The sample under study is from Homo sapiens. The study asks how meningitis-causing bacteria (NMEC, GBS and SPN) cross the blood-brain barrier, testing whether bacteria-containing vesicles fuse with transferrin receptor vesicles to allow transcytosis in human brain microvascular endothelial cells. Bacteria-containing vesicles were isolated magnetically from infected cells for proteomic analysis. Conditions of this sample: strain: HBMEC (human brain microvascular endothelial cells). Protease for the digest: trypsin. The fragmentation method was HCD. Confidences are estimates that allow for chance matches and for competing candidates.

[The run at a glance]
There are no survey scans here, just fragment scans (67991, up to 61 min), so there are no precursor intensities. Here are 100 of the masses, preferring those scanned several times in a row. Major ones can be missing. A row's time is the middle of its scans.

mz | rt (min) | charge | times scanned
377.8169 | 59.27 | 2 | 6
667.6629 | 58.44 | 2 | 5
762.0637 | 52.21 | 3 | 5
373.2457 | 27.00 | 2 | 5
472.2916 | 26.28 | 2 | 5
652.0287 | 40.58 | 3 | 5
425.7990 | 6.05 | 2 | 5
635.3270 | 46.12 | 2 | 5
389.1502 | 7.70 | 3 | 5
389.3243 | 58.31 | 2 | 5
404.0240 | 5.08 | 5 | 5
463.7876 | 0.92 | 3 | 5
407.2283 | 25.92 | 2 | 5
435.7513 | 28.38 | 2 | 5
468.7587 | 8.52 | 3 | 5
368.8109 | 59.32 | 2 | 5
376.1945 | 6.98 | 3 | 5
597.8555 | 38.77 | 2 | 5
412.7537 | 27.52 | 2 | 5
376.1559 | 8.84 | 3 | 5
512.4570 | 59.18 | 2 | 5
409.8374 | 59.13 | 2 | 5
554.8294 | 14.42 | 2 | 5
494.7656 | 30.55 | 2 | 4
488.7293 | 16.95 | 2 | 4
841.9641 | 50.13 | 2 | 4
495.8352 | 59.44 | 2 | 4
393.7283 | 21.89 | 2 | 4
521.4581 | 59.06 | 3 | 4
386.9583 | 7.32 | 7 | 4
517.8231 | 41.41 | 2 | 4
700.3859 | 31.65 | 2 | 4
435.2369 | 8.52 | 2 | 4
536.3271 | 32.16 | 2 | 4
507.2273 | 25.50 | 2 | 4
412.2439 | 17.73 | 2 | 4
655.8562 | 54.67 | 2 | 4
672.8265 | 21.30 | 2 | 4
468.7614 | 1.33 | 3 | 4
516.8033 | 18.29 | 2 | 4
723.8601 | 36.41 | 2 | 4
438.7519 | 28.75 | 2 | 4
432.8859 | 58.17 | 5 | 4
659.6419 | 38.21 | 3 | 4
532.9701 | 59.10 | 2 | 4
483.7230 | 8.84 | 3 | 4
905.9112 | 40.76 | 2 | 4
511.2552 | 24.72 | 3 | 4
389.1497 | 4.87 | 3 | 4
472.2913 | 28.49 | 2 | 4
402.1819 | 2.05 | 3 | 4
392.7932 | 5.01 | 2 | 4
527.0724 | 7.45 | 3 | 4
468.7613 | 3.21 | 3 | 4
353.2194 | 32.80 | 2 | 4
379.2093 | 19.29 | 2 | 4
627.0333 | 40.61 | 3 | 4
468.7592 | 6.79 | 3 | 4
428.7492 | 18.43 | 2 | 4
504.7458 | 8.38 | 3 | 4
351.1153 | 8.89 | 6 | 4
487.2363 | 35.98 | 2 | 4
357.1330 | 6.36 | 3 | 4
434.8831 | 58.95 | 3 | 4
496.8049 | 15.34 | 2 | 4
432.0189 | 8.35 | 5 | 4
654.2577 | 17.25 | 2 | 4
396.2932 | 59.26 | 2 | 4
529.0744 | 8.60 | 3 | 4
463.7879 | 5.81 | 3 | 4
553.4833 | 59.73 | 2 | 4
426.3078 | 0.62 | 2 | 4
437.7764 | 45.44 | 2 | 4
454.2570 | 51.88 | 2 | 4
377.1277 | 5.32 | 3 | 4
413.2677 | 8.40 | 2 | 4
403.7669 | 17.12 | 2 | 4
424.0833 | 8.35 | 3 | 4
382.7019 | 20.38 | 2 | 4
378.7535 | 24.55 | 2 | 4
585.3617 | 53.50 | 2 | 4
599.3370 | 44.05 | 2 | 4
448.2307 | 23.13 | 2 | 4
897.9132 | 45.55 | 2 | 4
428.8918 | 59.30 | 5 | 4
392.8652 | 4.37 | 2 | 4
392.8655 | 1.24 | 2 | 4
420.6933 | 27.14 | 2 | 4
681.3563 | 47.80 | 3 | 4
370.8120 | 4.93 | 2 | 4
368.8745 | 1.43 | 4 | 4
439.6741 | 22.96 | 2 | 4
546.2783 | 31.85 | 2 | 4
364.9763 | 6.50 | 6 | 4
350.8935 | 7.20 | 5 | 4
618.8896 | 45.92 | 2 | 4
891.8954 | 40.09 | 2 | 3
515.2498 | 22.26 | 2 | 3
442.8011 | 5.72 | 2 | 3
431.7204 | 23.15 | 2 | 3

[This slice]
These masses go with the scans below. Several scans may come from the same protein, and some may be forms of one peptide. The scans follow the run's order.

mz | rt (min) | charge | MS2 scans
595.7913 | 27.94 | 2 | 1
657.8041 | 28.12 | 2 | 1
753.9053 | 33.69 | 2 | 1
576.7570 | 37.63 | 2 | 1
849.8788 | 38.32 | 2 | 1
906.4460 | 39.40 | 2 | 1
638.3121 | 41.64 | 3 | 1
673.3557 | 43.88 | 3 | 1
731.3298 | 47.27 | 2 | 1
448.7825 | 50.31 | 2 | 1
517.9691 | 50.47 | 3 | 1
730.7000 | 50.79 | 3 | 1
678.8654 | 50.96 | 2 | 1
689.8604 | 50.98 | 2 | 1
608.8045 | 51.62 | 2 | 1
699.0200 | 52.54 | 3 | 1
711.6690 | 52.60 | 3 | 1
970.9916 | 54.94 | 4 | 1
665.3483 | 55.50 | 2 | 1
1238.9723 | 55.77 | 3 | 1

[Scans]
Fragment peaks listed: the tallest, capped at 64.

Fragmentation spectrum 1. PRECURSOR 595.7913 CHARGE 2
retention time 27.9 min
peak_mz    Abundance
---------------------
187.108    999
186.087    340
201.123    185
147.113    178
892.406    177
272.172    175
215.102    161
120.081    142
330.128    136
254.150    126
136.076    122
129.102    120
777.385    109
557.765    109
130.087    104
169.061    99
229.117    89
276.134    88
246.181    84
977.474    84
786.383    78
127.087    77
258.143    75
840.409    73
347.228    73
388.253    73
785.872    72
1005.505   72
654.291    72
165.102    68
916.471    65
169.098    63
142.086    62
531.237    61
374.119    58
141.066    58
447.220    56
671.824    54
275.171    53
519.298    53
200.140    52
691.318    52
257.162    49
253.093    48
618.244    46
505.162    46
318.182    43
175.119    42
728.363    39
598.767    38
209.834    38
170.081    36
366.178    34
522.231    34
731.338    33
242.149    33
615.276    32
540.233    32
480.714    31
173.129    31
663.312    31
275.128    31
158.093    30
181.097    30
Top candidate: ANIDEEMLQK (0.99)
What each peak is: {"y1-18": 129.102, "y1-17": 130.087, "y1": 147.113, "a2": 158.093, "b2-17": 169.061, "b2": 186.087, "y2-18": 257.162, "y2-17": 258.143, "y2": 275.171, "internal DEE": 374.119, "y3": 388.253, "internal DEEM": 505.162, "y4": 519.298, "y6": 777.385, "y7": 892.406, "y8": 1005.505}

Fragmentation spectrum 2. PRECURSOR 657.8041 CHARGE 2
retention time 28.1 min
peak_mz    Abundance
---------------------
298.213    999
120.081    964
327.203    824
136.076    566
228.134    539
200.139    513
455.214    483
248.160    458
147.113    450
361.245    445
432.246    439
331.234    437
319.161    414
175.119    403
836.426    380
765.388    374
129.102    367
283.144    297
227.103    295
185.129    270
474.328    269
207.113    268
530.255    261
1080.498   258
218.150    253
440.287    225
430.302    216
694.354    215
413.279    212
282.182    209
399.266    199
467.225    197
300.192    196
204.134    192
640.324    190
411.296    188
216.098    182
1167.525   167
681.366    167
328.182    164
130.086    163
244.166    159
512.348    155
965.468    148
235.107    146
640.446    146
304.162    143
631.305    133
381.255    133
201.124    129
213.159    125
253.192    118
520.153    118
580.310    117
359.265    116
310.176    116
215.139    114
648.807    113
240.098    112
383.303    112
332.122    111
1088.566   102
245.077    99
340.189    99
Top candidate: FSDEAANIYER (0.99)
What each peak is: {"imm F": 120.081, "imm Y": 136.076, "y1": 175.119, "a2": 207.113, "b2": 235.107, "y2": 304.162, "b3-18": 332.122, "y3": 467.225, "y4": 580.310, "y5": 694.354, "y6": 765.388, "y7": 836.426, "y8": 965.468, "y9": 1080.498, "y10": 1167.525}

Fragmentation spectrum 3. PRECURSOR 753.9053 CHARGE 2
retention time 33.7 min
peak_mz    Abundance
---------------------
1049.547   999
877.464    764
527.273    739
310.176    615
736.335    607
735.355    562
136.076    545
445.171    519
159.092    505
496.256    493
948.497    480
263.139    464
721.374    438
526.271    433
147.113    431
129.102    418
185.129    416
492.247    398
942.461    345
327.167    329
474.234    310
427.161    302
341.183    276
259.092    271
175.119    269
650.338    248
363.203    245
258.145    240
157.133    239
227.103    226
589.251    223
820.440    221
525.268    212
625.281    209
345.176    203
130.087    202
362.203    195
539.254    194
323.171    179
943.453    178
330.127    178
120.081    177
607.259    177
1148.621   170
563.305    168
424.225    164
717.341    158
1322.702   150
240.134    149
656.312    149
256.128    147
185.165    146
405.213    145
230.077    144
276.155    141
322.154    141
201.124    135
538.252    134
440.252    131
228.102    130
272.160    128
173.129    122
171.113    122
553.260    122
Top candidate: IASSVTAGVASSLSEK (0.99)
What each peak is: {"y1-18": 129.102, "y1-17": 130.087, "y1": 147.113, "a2": 157.133, "b2": 185.129, "y2-18": 258.145, "b3": 272.160, "y2": 276.155, "b4-18": 341.183, "y3-18": 345.176, "b5-18": 440.252, "y5": 563.305, "y6": 650.338, "y7": 721.374, "y8": 820.440, "y9": 877.464, "y10": 948.497, "y11": 1049.547, "y12": 1148.621}

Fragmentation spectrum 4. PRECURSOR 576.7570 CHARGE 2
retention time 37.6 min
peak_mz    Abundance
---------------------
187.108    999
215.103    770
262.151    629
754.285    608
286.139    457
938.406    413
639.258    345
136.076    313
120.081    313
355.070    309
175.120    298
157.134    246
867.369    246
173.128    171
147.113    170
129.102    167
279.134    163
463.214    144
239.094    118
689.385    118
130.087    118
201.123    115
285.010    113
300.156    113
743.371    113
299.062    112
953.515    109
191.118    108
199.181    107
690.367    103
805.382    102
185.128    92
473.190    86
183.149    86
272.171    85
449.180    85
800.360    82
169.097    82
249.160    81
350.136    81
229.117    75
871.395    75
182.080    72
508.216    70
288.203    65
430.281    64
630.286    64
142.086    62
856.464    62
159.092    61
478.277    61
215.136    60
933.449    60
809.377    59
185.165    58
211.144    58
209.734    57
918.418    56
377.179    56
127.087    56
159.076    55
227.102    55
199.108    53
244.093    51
Top candidate: DVAIDMMDSR (0.99)
What each peak is: {"internal AI-28": 157.134, "y1": 175.120, "internal AI": 185.128, "a2": 187.108, "internal ID-28": 201.123, "b2": 215.103, "internal ID": 229.117, "y2": 262.151, "b3": 286.139, "internal AID": 300.156, "y3": 377.179, "y4": 508.216, "y5": 639.258, "y6": 754.285, "y7": 867.369, "y8": 938.406}

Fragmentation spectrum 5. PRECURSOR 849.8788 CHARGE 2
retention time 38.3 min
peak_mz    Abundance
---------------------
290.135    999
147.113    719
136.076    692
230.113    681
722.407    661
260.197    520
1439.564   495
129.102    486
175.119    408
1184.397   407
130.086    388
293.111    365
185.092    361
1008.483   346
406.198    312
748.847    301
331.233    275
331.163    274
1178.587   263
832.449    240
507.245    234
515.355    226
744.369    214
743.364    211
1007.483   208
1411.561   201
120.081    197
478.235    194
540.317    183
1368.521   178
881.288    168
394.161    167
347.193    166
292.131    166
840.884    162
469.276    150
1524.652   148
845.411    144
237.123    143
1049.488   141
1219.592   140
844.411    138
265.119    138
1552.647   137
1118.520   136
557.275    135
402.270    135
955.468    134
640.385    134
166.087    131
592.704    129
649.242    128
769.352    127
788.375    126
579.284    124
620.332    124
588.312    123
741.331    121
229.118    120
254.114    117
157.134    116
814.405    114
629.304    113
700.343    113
Top candidate: SDGGYTYDTSDLAAIK with a sodium ion in place of a proton (+21.982 Da); the site is not settled (0.90)
What each peak is: {"y1-18": 129.102, "y1-17": 130.086, "imm Y": 136.076, "y1": 147.113, "y2": 260.197, "y3": 331.233, "y4": 402.270, "y9^2": 478.235, "y5": 515.355, "y14^2": 748.847, "b8": 881.288, "y9": 955.468, "y10": 1118.520, "b11": 1184.397, "y11": 1219.592, "b13": 1368.521, "a14": 1411.561, "b14": 1439.564, "a15": 1524.652, "b15": 1552.647}

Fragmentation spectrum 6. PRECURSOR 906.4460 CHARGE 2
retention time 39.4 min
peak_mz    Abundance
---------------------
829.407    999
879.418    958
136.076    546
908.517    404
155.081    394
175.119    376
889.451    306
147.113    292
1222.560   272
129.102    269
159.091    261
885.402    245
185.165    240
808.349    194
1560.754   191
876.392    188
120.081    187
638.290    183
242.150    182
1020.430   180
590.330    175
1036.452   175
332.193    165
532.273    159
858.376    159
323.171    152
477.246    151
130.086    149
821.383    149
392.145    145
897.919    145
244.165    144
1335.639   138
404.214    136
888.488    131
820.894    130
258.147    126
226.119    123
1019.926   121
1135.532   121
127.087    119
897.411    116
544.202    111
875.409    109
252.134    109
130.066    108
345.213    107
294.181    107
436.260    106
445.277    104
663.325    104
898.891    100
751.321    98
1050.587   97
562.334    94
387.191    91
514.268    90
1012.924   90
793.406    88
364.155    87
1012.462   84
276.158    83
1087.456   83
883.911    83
Top candidate: PGPPQLSVMNQMQQEK (0.99)
What each peak is: {"a2": 127.087, "y1-18": 129.102, "y1-17": 130.086, "y1": 147.113, "b2": 155.081, "b3": 252.134, "y2-18": 258.147, "y2": 276.158, "internal PPQ": 323.171, "y3-17": 387.191, "y3": 404.214, "b5": 477.246, "y4-18": 514.268, "y4": 532.273, "a6": 562.334, "b6": 590.330, "y14-17^2": 820.894, "y14^2": 829.407, "y8": 1036.452, "y9": 1135.532, "y10": 1222.560, "y11": 1335.639, "y13": 1560.754}

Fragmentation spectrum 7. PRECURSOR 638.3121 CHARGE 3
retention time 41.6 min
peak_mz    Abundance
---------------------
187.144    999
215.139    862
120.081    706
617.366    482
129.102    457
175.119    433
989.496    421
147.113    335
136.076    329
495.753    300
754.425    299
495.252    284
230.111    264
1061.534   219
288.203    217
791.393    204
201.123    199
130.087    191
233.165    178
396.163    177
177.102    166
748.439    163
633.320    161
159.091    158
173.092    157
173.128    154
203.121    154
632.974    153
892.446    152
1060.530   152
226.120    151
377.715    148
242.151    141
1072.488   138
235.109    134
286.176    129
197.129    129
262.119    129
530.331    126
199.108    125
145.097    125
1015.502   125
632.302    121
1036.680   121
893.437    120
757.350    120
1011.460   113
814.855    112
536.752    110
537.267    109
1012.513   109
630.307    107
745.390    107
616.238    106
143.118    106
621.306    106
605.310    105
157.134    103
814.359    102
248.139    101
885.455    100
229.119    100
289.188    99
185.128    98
Top candidate: QFHMQLNEMHSLLER (0.90)
What each peak is: {"imm F": 120.081, "y1": 175.119, "a2": 248.139, "y6^2": 377.715, "b3-17": 396.163, "y4": 530.331, "y5": 617.366, "precursor-18^3": 632.302, "y6": 754.425, "y7": 885.455}
Probable second peptide in the scan: TLAPTWEELSK/2 at m/z 637.84, with y1 147.113, b2 215.139, b3 286.176, y6 791.393, y7 892.446, y8 989.496, y9 1060.530

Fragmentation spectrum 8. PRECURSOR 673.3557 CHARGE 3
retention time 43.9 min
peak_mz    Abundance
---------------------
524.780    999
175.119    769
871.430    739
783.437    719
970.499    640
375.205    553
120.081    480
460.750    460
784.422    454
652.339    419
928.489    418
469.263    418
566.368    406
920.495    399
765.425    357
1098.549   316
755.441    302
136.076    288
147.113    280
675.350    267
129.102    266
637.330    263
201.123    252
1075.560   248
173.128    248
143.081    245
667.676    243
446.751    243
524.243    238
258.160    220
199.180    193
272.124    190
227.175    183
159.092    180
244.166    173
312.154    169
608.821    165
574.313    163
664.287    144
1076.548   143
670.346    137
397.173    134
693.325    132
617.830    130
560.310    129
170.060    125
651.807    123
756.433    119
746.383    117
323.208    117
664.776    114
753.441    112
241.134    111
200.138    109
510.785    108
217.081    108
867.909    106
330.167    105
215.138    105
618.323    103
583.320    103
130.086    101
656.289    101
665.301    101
Top candidate: SLRPESLHQVSFLFSDR (0.99)
What each peak is: {"imm F": 120.081, "a2": 173.128, "y1": 175.119, "b2": 201.123, "internal ES": 217.081, "internal ESL-18": 312.154, "internal ESL": 330.167, "b8^2": 460.750, "y4": 524.243, "b9^2": 524.780, "b10^2": 574.313, "b5": 583.320, "b11-18^2": 608.821, "b11^2": 617.830, "y5": 637.330, "b6-18": 652.339, "precursor-17^3": 667.676, "b6": 670.346, "a7": 755.441, "b7-18": 765.425, "b7": 783.437, "y7": 871.430, "b8": 920.495, "y8": 970.499, "y9": 1098.549}

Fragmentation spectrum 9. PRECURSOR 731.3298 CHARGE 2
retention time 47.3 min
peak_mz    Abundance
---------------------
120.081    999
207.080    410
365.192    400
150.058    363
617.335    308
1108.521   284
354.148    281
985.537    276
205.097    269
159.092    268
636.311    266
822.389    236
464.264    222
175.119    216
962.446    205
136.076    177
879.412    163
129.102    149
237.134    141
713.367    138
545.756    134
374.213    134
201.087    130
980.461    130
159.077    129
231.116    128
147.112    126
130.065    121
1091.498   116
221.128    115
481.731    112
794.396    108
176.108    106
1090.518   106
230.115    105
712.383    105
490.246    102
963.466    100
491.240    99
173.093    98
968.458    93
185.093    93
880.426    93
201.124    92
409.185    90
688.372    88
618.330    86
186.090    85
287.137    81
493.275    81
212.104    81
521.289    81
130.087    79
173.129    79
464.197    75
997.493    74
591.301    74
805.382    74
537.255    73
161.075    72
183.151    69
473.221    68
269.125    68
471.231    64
Top candidate: LNHVGDWGTQFGM (0.90)
What each peak is: {"imm F": 120.081, "y1": 150.058, "internal GT": 159.077, "imm W": 159.092, "internal FG": 205.097, "y2": 207.080, "internal TQ-18": 212.104, "internal TQ": 230.115, "internal HV": 237.134, "internal GTQ-18": 269.125, "internal GTQ": 287.137, "y3": 354.148, "b3": 365.192, "internal HVGD": 409.185, "y4-18": 464.197, "b4": 464.264, "b9-18^2": 481.731, "b5": 521.289, "b10-18^2": 545.756, "b6": 636.311, "a7": 794.396, "b7": 822.389, "b8": 879.412, "b9-18": 962.446, "b9": 980.461, "b10-17": 1091.498, "b10": 1108.521}

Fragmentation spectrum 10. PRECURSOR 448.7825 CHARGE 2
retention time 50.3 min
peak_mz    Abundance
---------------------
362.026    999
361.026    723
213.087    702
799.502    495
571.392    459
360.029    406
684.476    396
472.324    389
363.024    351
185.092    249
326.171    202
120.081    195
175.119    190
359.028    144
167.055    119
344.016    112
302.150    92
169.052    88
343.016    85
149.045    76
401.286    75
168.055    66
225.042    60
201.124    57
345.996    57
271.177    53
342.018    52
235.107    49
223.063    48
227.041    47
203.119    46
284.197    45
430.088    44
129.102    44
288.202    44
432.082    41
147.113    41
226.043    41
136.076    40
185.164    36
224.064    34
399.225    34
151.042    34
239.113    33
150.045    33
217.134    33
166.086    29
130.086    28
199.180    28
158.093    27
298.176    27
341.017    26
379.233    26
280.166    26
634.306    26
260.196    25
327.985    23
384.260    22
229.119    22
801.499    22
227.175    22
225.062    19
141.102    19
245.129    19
Top candidate: PDIVALLR (0.99)
What each peak is: {"y1-17": 158.093, "y1": 175.119, "a2": 185.092, "internal LL-28": 199.180, "internal DI-28": 201.124, "b2": 213.087, "internal LL": 227.175, "internal DI": 229.119, "y2-17": 271.177, "internal IVA": 284.197, "y2": 288.202, "a3": 298.176, "b3": 326.171, "y3-17": 384.260, "internal DIVA": 399.225, "y3": 401.286, "y4": 472.324, "y5": 571.392, "y6": 684.476, "y7": 799.502}

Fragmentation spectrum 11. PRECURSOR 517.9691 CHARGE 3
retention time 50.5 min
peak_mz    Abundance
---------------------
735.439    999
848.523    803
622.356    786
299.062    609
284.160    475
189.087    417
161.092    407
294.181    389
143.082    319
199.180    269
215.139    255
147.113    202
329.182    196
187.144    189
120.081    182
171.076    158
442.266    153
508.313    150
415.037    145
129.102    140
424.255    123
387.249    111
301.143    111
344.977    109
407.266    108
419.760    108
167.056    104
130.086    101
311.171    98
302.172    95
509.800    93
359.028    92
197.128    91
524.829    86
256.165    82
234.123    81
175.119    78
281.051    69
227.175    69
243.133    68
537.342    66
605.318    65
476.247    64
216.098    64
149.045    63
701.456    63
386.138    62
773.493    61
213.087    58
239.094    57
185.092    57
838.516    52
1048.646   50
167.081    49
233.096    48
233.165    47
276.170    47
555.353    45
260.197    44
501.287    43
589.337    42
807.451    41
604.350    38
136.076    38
Top candidate: LENFPIHAITGVLK (0.90)
What each peak is: {"imm F": 120.081, "y1-18": 129.102, "y1-17": 130.086, "y1": 147.113, "a2": 215.139, "b2": 243.133, "y2": 260.197, "a3": 329.182, "y8^2": 419.760, "y10^2": 524.829, "y7": 701.456, "y8": 838.516, "y10": 1048.646}

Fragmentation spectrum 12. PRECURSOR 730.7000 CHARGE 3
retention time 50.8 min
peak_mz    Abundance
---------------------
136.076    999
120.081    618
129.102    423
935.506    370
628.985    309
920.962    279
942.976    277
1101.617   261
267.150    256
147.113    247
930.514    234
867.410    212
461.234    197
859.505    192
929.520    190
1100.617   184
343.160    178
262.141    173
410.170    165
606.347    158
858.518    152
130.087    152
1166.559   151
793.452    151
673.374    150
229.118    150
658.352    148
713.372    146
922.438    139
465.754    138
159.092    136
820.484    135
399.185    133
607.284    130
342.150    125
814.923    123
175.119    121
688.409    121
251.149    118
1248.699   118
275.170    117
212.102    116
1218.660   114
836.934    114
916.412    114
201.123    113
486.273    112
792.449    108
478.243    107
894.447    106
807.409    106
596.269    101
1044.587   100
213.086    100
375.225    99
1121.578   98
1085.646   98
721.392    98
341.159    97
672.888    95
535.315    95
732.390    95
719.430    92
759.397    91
Top candidate: AAYPDLENPPLLVTPSQQAK and a calcium ion in place of two protons (+37.947 Da), position not fixed by the fragments (0.40) / something else (0.60)
What each peak is: {"y1-18": 129.102, "y1-17": 130.087, "imm Y": 136.076, "y1": 147.113, "y2-17": 201.123, "y17^3": 628.985, "y6": 658.352, "y7": 759.397, "y15^2": 836.934, "y16^2": 894.447, "y17^2": 942.976}

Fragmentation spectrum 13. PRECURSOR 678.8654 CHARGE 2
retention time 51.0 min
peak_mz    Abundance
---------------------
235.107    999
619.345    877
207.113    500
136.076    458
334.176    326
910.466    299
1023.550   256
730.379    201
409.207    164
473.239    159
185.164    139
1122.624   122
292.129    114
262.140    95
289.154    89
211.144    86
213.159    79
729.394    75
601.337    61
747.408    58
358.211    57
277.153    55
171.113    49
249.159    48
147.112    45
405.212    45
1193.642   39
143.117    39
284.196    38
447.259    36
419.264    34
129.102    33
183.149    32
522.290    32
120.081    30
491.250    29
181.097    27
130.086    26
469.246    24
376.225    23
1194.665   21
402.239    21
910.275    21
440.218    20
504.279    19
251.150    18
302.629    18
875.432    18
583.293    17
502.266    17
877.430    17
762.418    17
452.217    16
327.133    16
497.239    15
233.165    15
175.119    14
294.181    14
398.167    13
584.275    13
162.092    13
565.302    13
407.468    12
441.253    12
Top candidate: YAVLYQPLFDK (0.99)
What each peak is: {"imm F": 120.081, "y1-18": 129.102, "y1-17": 130.086, "imm Y": 136.076, "internal AV-28": 143.117, "y1": 147.112, "internal AV": 171.113, "internal PL-28": 183.149, "internal VL-28": 185.164, "a2": 207.113, "internal PL": 211.144, "internal VL": 213.159, "b2": 235.107, "internal LY-28": 249.159, "y2": 262.140, "internal LY": 277.153, "internal AVL": 284.196, "internal YQ": 292.129, "b3": 334.176, "internal PLF": 358.211, "internal VLY": 376.225, "internal LYQ": 405.212, "y3": 409.207, "a4": 419.264, "b4": 447.259, "internal PLFD": 473.239, "internal LYQP": 502.266, "y4-18": 504.279, "y4": 522.290, "y5-18": 601.337, "y5": 619.345, "y6-18": 729.394, "y6-17": 730.379, "y6": 747.408, "y7": 910.466, "y8": 1023.550, "y9": 1122.624}

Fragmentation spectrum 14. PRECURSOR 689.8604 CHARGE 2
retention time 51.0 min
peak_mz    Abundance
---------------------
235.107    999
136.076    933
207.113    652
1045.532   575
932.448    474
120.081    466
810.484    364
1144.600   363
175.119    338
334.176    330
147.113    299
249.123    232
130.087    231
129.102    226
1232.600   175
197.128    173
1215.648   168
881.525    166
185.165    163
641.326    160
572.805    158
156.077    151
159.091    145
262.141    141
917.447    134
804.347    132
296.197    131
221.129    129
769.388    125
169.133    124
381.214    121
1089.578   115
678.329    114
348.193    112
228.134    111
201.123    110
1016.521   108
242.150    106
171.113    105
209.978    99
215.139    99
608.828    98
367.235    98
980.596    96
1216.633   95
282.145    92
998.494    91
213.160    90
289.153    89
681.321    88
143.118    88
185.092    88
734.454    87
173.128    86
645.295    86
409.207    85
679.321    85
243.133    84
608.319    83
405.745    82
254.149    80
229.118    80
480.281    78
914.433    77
Top candidate: no reliable match

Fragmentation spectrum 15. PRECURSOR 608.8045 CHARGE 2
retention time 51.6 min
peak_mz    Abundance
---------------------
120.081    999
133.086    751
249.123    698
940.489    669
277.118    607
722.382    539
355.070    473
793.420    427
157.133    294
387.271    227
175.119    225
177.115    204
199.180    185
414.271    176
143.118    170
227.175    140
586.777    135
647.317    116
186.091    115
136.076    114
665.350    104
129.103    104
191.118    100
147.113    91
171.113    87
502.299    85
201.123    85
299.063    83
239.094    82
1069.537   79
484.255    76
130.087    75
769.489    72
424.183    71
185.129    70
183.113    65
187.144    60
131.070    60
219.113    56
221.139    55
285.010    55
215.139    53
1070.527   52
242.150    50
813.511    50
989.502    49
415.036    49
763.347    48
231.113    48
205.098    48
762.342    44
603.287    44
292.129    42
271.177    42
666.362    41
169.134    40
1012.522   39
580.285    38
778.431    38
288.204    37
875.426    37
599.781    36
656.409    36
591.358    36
Top candidate: FEFAGYDVLR (0.99)
What each peak is: {"imm F": 120.081, "imm Y": 136.076, "y1": 175.119, "internal FA-28": 191.118, "internal FA": 219.113, "a2": 249.123, "y2-17": 271.177, "b2": 277.118, "y2": 288.204, "internal AGY": 292.129, "y3": 387.271, "b3": 424.183, "y4": 502.299, "y6": 722.382, "y7": 793.420, "y8": 940.489, "y9": 1069.537}

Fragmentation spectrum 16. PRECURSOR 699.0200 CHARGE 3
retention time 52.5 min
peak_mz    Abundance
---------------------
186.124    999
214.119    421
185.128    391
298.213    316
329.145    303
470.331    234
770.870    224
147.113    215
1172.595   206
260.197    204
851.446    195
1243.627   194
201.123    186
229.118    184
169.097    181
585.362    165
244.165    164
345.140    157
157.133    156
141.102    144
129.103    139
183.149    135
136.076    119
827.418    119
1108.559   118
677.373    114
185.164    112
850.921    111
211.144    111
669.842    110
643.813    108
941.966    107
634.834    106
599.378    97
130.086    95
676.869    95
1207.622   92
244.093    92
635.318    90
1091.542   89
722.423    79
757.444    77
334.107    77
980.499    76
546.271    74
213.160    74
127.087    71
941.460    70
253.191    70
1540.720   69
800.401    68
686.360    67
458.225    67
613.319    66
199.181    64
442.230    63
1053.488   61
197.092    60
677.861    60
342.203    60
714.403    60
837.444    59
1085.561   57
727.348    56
Top candidate: NVDLLSDMVQEHDEPILK (0.99)
What each peak is: {"y1-18": 129.103, "y1-17": 130.086, "y1": 147.113, "internal PI-28": 183.149, "a2": 186.124, "b2-17": 197.092, "internal LS": 201.123, "internal PI": 211.144, "b2": 214.119, "internal DL": 229.118, "y2": 260.197, "b3": 329.145, "internal SDM": 334.107, "internal DLL": 342.203, "b4": 442.230, "y4": 470.331, "y9-17^2": 546.271, "y5": 599.378, "y11^2": 669.842, "y6": 714.403, "y12^2": 727.348, "y13^2": 770.870, "y14^2": 827.418, "y7": 851.446, "y16^2": 941.460, "y16^2 iso1": 941.966, "y8": 980.499, "y9-17": 1091.542, "y9": 1108.559, "y10": 1207.622, "y13": 1540.720}

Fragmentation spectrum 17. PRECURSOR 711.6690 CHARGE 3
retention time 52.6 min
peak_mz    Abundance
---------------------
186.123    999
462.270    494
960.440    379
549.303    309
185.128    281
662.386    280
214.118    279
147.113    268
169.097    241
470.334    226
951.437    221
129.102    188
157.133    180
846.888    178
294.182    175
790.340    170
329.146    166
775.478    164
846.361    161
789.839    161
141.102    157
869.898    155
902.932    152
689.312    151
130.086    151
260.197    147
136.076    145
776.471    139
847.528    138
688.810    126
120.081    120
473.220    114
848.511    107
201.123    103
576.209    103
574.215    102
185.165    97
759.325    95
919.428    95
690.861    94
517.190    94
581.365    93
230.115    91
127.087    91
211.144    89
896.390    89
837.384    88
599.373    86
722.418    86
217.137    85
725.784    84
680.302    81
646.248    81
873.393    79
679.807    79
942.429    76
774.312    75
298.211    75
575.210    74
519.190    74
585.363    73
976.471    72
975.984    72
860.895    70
Top candidate: NVDLLSDMVQEHDEPILK with a calcium ion in place of two protons (+37.947 Da); the site is not settled (0.40) / something else (0.60)
What each peak is: {"y1-18": 129.102, "y1-17": 130.086, "y1": 147.113, "a2": 186.123, "b2": 214.118, "y2": 260.197, "b3": 329.146, "y4": 470.334, "y5-18": 581.365, "y5": 599.373, "y11-18^2": 679.807, "y11-17^2": 680.302, "y11^2": 688.810, "y11^2 iso1": 689.312, "y13^2": 789.839, "y13^2 iso1": 790.340, "y14-18^2": 837.384, "y15^2": 902.932, "y16-18^2": 951.437, "y16^2": 960.440}

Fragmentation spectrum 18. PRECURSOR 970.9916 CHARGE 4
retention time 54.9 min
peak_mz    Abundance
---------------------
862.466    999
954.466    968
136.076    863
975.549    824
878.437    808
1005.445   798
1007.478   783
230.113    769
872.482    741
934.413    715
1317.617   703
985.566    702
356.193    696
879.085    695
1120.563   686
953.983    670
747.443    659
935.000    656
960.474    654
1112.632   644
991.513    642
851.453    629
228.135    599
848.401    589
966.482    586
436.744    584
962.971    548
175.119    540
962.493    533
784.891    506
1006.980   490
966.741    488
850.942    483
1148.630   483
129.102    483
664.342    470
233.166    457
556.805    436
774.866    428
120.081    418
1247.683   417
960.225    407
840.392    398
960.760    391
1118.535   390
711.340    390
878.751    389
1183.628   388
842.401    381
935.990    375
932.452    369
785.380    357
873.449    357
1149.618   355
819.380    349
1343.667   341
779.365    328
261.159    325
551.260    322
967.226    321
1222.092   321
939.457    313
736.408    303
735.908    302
Top candidate: KGSITSVQAIYVPADDLTDPAPATTFAHLDATTVLSR with a calcium ion in place of two protons (+37.947 Da) (unlocalised) (0.40) / something else (0.60)
What each peak is: {"imm F": 120.081, "imm Y": 136.076, "y1": 175.119, "b9^2": 436.744, "y10^2": 556.805, "y7": 747.443, "b15^2": 784.891, "b16^2": 842.401, "y16^2": 850.942, "y8": 862.466, "b9": 872.482, "y25^3": 878.751, "y25^3 iso1": 879.085, "y18^2": 935.000, "precursor-18^4": 966.482, "precursor-17^4": 966.741, "y9": 975.549, "b10": 985.566, "b19^2": 1006.980, "b19^2 iso1": 1007.478, "b11": 1148.630, "y11": 1183.628, "b12": 1247.683, "y25^2": 1317.617}

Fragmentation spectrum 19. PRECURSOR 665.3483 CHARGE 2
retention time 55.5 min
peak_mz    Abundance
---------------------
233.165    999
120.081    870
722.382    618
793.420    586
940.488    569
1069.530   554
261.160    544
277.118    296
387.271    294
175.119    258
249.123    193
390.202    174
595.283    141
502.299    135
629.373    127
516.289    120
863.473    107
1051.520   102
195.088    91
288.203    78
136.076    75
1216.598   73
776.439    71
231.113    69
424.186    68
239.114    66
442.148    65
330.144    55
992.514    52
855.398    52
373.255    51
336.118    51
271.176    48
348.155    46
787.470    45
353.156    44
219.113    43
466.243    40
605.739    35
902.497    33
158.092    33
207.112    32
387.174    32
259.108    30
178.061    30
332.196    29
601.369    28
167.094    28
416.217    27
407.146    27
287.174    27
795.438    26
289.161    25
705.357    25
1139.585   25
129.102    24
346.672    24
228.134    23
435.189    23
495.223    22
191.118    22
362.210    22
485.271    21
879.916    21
Compared with scan 15, this peptide measures about 113.09 Da heavier. The peaks in common include scan 15's y1, y2, y3, y4, y6, y7, y8 and y9. Shifted by that mass: scan 15's b2 to 390.202 (b3 here).
Top candidate: LFEFAGYDVLR (0.99)
What each peak is: {"imm F": 120.081, "imm Y": 136.076, "y1-17": 158.092, "y1": 175.119, "internal FA-28": 191.118, "internal FA": 219.113, "a2": 233.165, "internal FE-28": 249.123, "internal FE-18": 259.108, "b2": 261.160, "y2-17": 271.176, "internal FE": 277.118, "y2": 288.203, "internal EFA-18": 330.144, "internal GYD": 336.118, "internal EFA": 348.155, "a3": 362.210, "y3": 387.271, "b3": 390.202, "internal FEF": 424.186, "internal GYDV": 435.189, "y4-17": 485.271, "internal FEFA": 495.223, "y4": 502.299, "y6-17": 705.357, "y6": 722.382, "y7": 793.420, "y8": 940.488, "y9-18": 1051.520, "y9": 1069.530, "y10": 1216.598}
Probable second peptide in the scan: THNLEPYFESFINNLR/3 at m/z 665.33, with b2 239.114, b3 353.156, b4 466.243, y4 516.289, b5 595.283, y5 629.373, y6 776.439, b7 855.398, y7 863.473, y8 992.514, y9 1139.585

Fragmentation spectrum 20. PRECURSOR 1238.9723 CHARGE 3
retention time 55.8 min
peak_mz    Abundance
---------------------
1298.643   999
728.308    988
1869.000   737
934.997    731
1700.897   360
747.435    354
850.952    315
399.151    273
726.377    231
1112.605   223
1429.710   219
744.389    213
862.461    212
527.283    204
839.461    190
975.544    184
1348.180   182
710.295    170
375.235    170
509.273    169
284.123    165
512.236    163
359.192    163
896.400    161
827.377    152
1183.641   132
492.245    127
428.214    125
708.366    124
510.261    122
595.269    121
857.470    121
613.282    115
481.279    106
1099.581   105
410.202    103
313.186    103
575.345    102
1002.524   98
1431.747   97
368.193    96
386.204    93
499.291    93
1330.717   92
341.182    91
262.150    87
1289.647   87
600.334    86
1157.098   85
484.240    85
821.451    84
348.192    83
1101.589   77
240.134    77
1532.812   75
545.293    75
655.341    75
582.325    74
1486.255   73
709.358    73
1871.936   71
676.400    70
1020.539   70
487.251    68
Top candidate: GSITSVQAIYVPADDLTDPAPATTFAHLDATTVLSR (0.99)
What each peak is: {"b3-18": 240.134, "y2": 262.150, "internal PAD": 284.123, "internal QAI": 313.186, "b4-18": 341.182, "internal AIY": 348.192, "b4": 359.192, "y3": 375.235, "internal SVQA": 386.204, "internal PADD": 399.151, "b5-18": 428.214, "internal PADDL": 512.236, "b6-18": 527.283, "b6": 545.293, "y5": 575.345, "internal PADDLT": 613.282, "b7-18": 655.341, "y6": 676.400, "b8-18": 726.377, "b8": 744.389, "y7": 747.435, "b9-18": 839.461, "y16^2": 850.952, "b9": 857.470, "y8": 862.461, "y18^2": 934.997, "y9": 975.544, "b10-18": 1002.524, "b10": 1020.539, "y21^2": 1099.581, "b11-18": 1101.589, "y10": 1112.605, "y22^2": 1157.098, "y11": 1183.641, "y25-18^2": 1289.647, "y25^2": 1298.643, "y12": 1330.717, "y26^2": 1348.180, "y27^2": 1429.710, "y13": 1431.747, "y28^2": 1486.255, "y14": 1532.812, "y16": 1700.897, "y18": 1869.000}

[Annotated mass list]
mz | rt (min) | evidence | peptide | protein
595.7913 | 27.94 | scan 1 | ANIDEEMLQK | RARS1
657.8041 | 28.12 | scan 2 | FSDEAANIYER | CSTF3
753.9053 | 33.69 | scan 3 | IASSVTAGVASSLSEK | NEDD1
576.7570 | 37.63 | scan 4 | DVAIDMMDSR | STX5
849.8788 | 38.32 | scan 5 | SDGGYTYDTSDLAAIK with a sodium ion in place of a proton (+21.982 Da); the site is not settled | RARS1
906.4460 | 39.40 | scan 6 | PGPPQLSVMNQMQQEK | INTS8
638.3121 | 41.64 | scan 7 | QFHMQLNEMHSLLER | NEDD1
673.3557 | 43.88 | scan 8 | SLRPESLHQVSFLFSDR | CAT
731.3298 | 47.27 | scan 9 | LNHVGDWGTQFGM | RARS1
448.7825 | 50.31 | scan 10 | PDIVALLR | MYO9B (or a close relative)
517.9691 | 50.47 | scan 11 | LENFPIHAITGVLK | MYO9B
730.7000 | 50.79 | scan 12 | AAYPDLENPPLLVTPSQQAK, carrying a calcium ion in place of two protons (+37.947 Da) at an undetermined site (only a guess) | RARS1, if the peptide is right
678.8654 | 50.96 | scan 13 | YAVLYQPLFDK | NAP1L1
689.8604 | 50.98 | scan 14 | unassigned | -
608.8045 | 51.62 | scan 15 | FEFAGYDVLR | RARS1
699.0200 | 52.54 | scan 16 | NVDLLSDMVQEHDEPILK | NAP1L1
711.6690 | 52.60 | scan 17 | NVDLLSDMVQEHDEPILK with a calcium ion in place of two protons (+37.947 Da); the site is not settled (only a guess) | NAP1L1, if the peptide is right
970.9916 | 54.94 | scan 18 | KGSITSVQAIYVPADDLTDPAPATTFAHLDATTVLSR + a calcium ion in place of two protons (+37.947 Da) (site open) (only a guess) | ATP5F1B, if the peptide is right
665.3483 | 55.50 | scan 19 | LFEFAGYDVLR | RARS1
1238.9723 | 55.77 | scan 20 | GSITSVQAIYVPADDLTDPAPATTFAHLDATTVLSR | ATP5F1B

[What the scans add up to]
- Scans 1, 5, 9, 15 and 19: 5 peptides of Arginine--tRNA ligase, cytoplasmic (RARS1, P54136). These scans cover residues 224-247, 378-393 and 548-557 of its 660 residues. Scan 12 may belong here too.
- Scans 3 and 7: 2 peptides of Protein NEDD1 (NEDD1, Q8NHV4). These scans cover residues 555-570 and 621-635 of its 660 residues.
- Scans 10 and 11: 2 peptides of Unconventional myosin-IXb (MYO9B, Q13459). These scans cover residues 657-664 and 1759-1772 of its 2157 residues. 1 of the peptides could also come from a close relative.
- Scans 13 and 16: 2 peptides of Nucleosome assembly protein 1-like 1 (NAP1L1, P55209). These scans cover residues 106-116 and 177-194 of its 391 residues. Scan 17 may belong here too.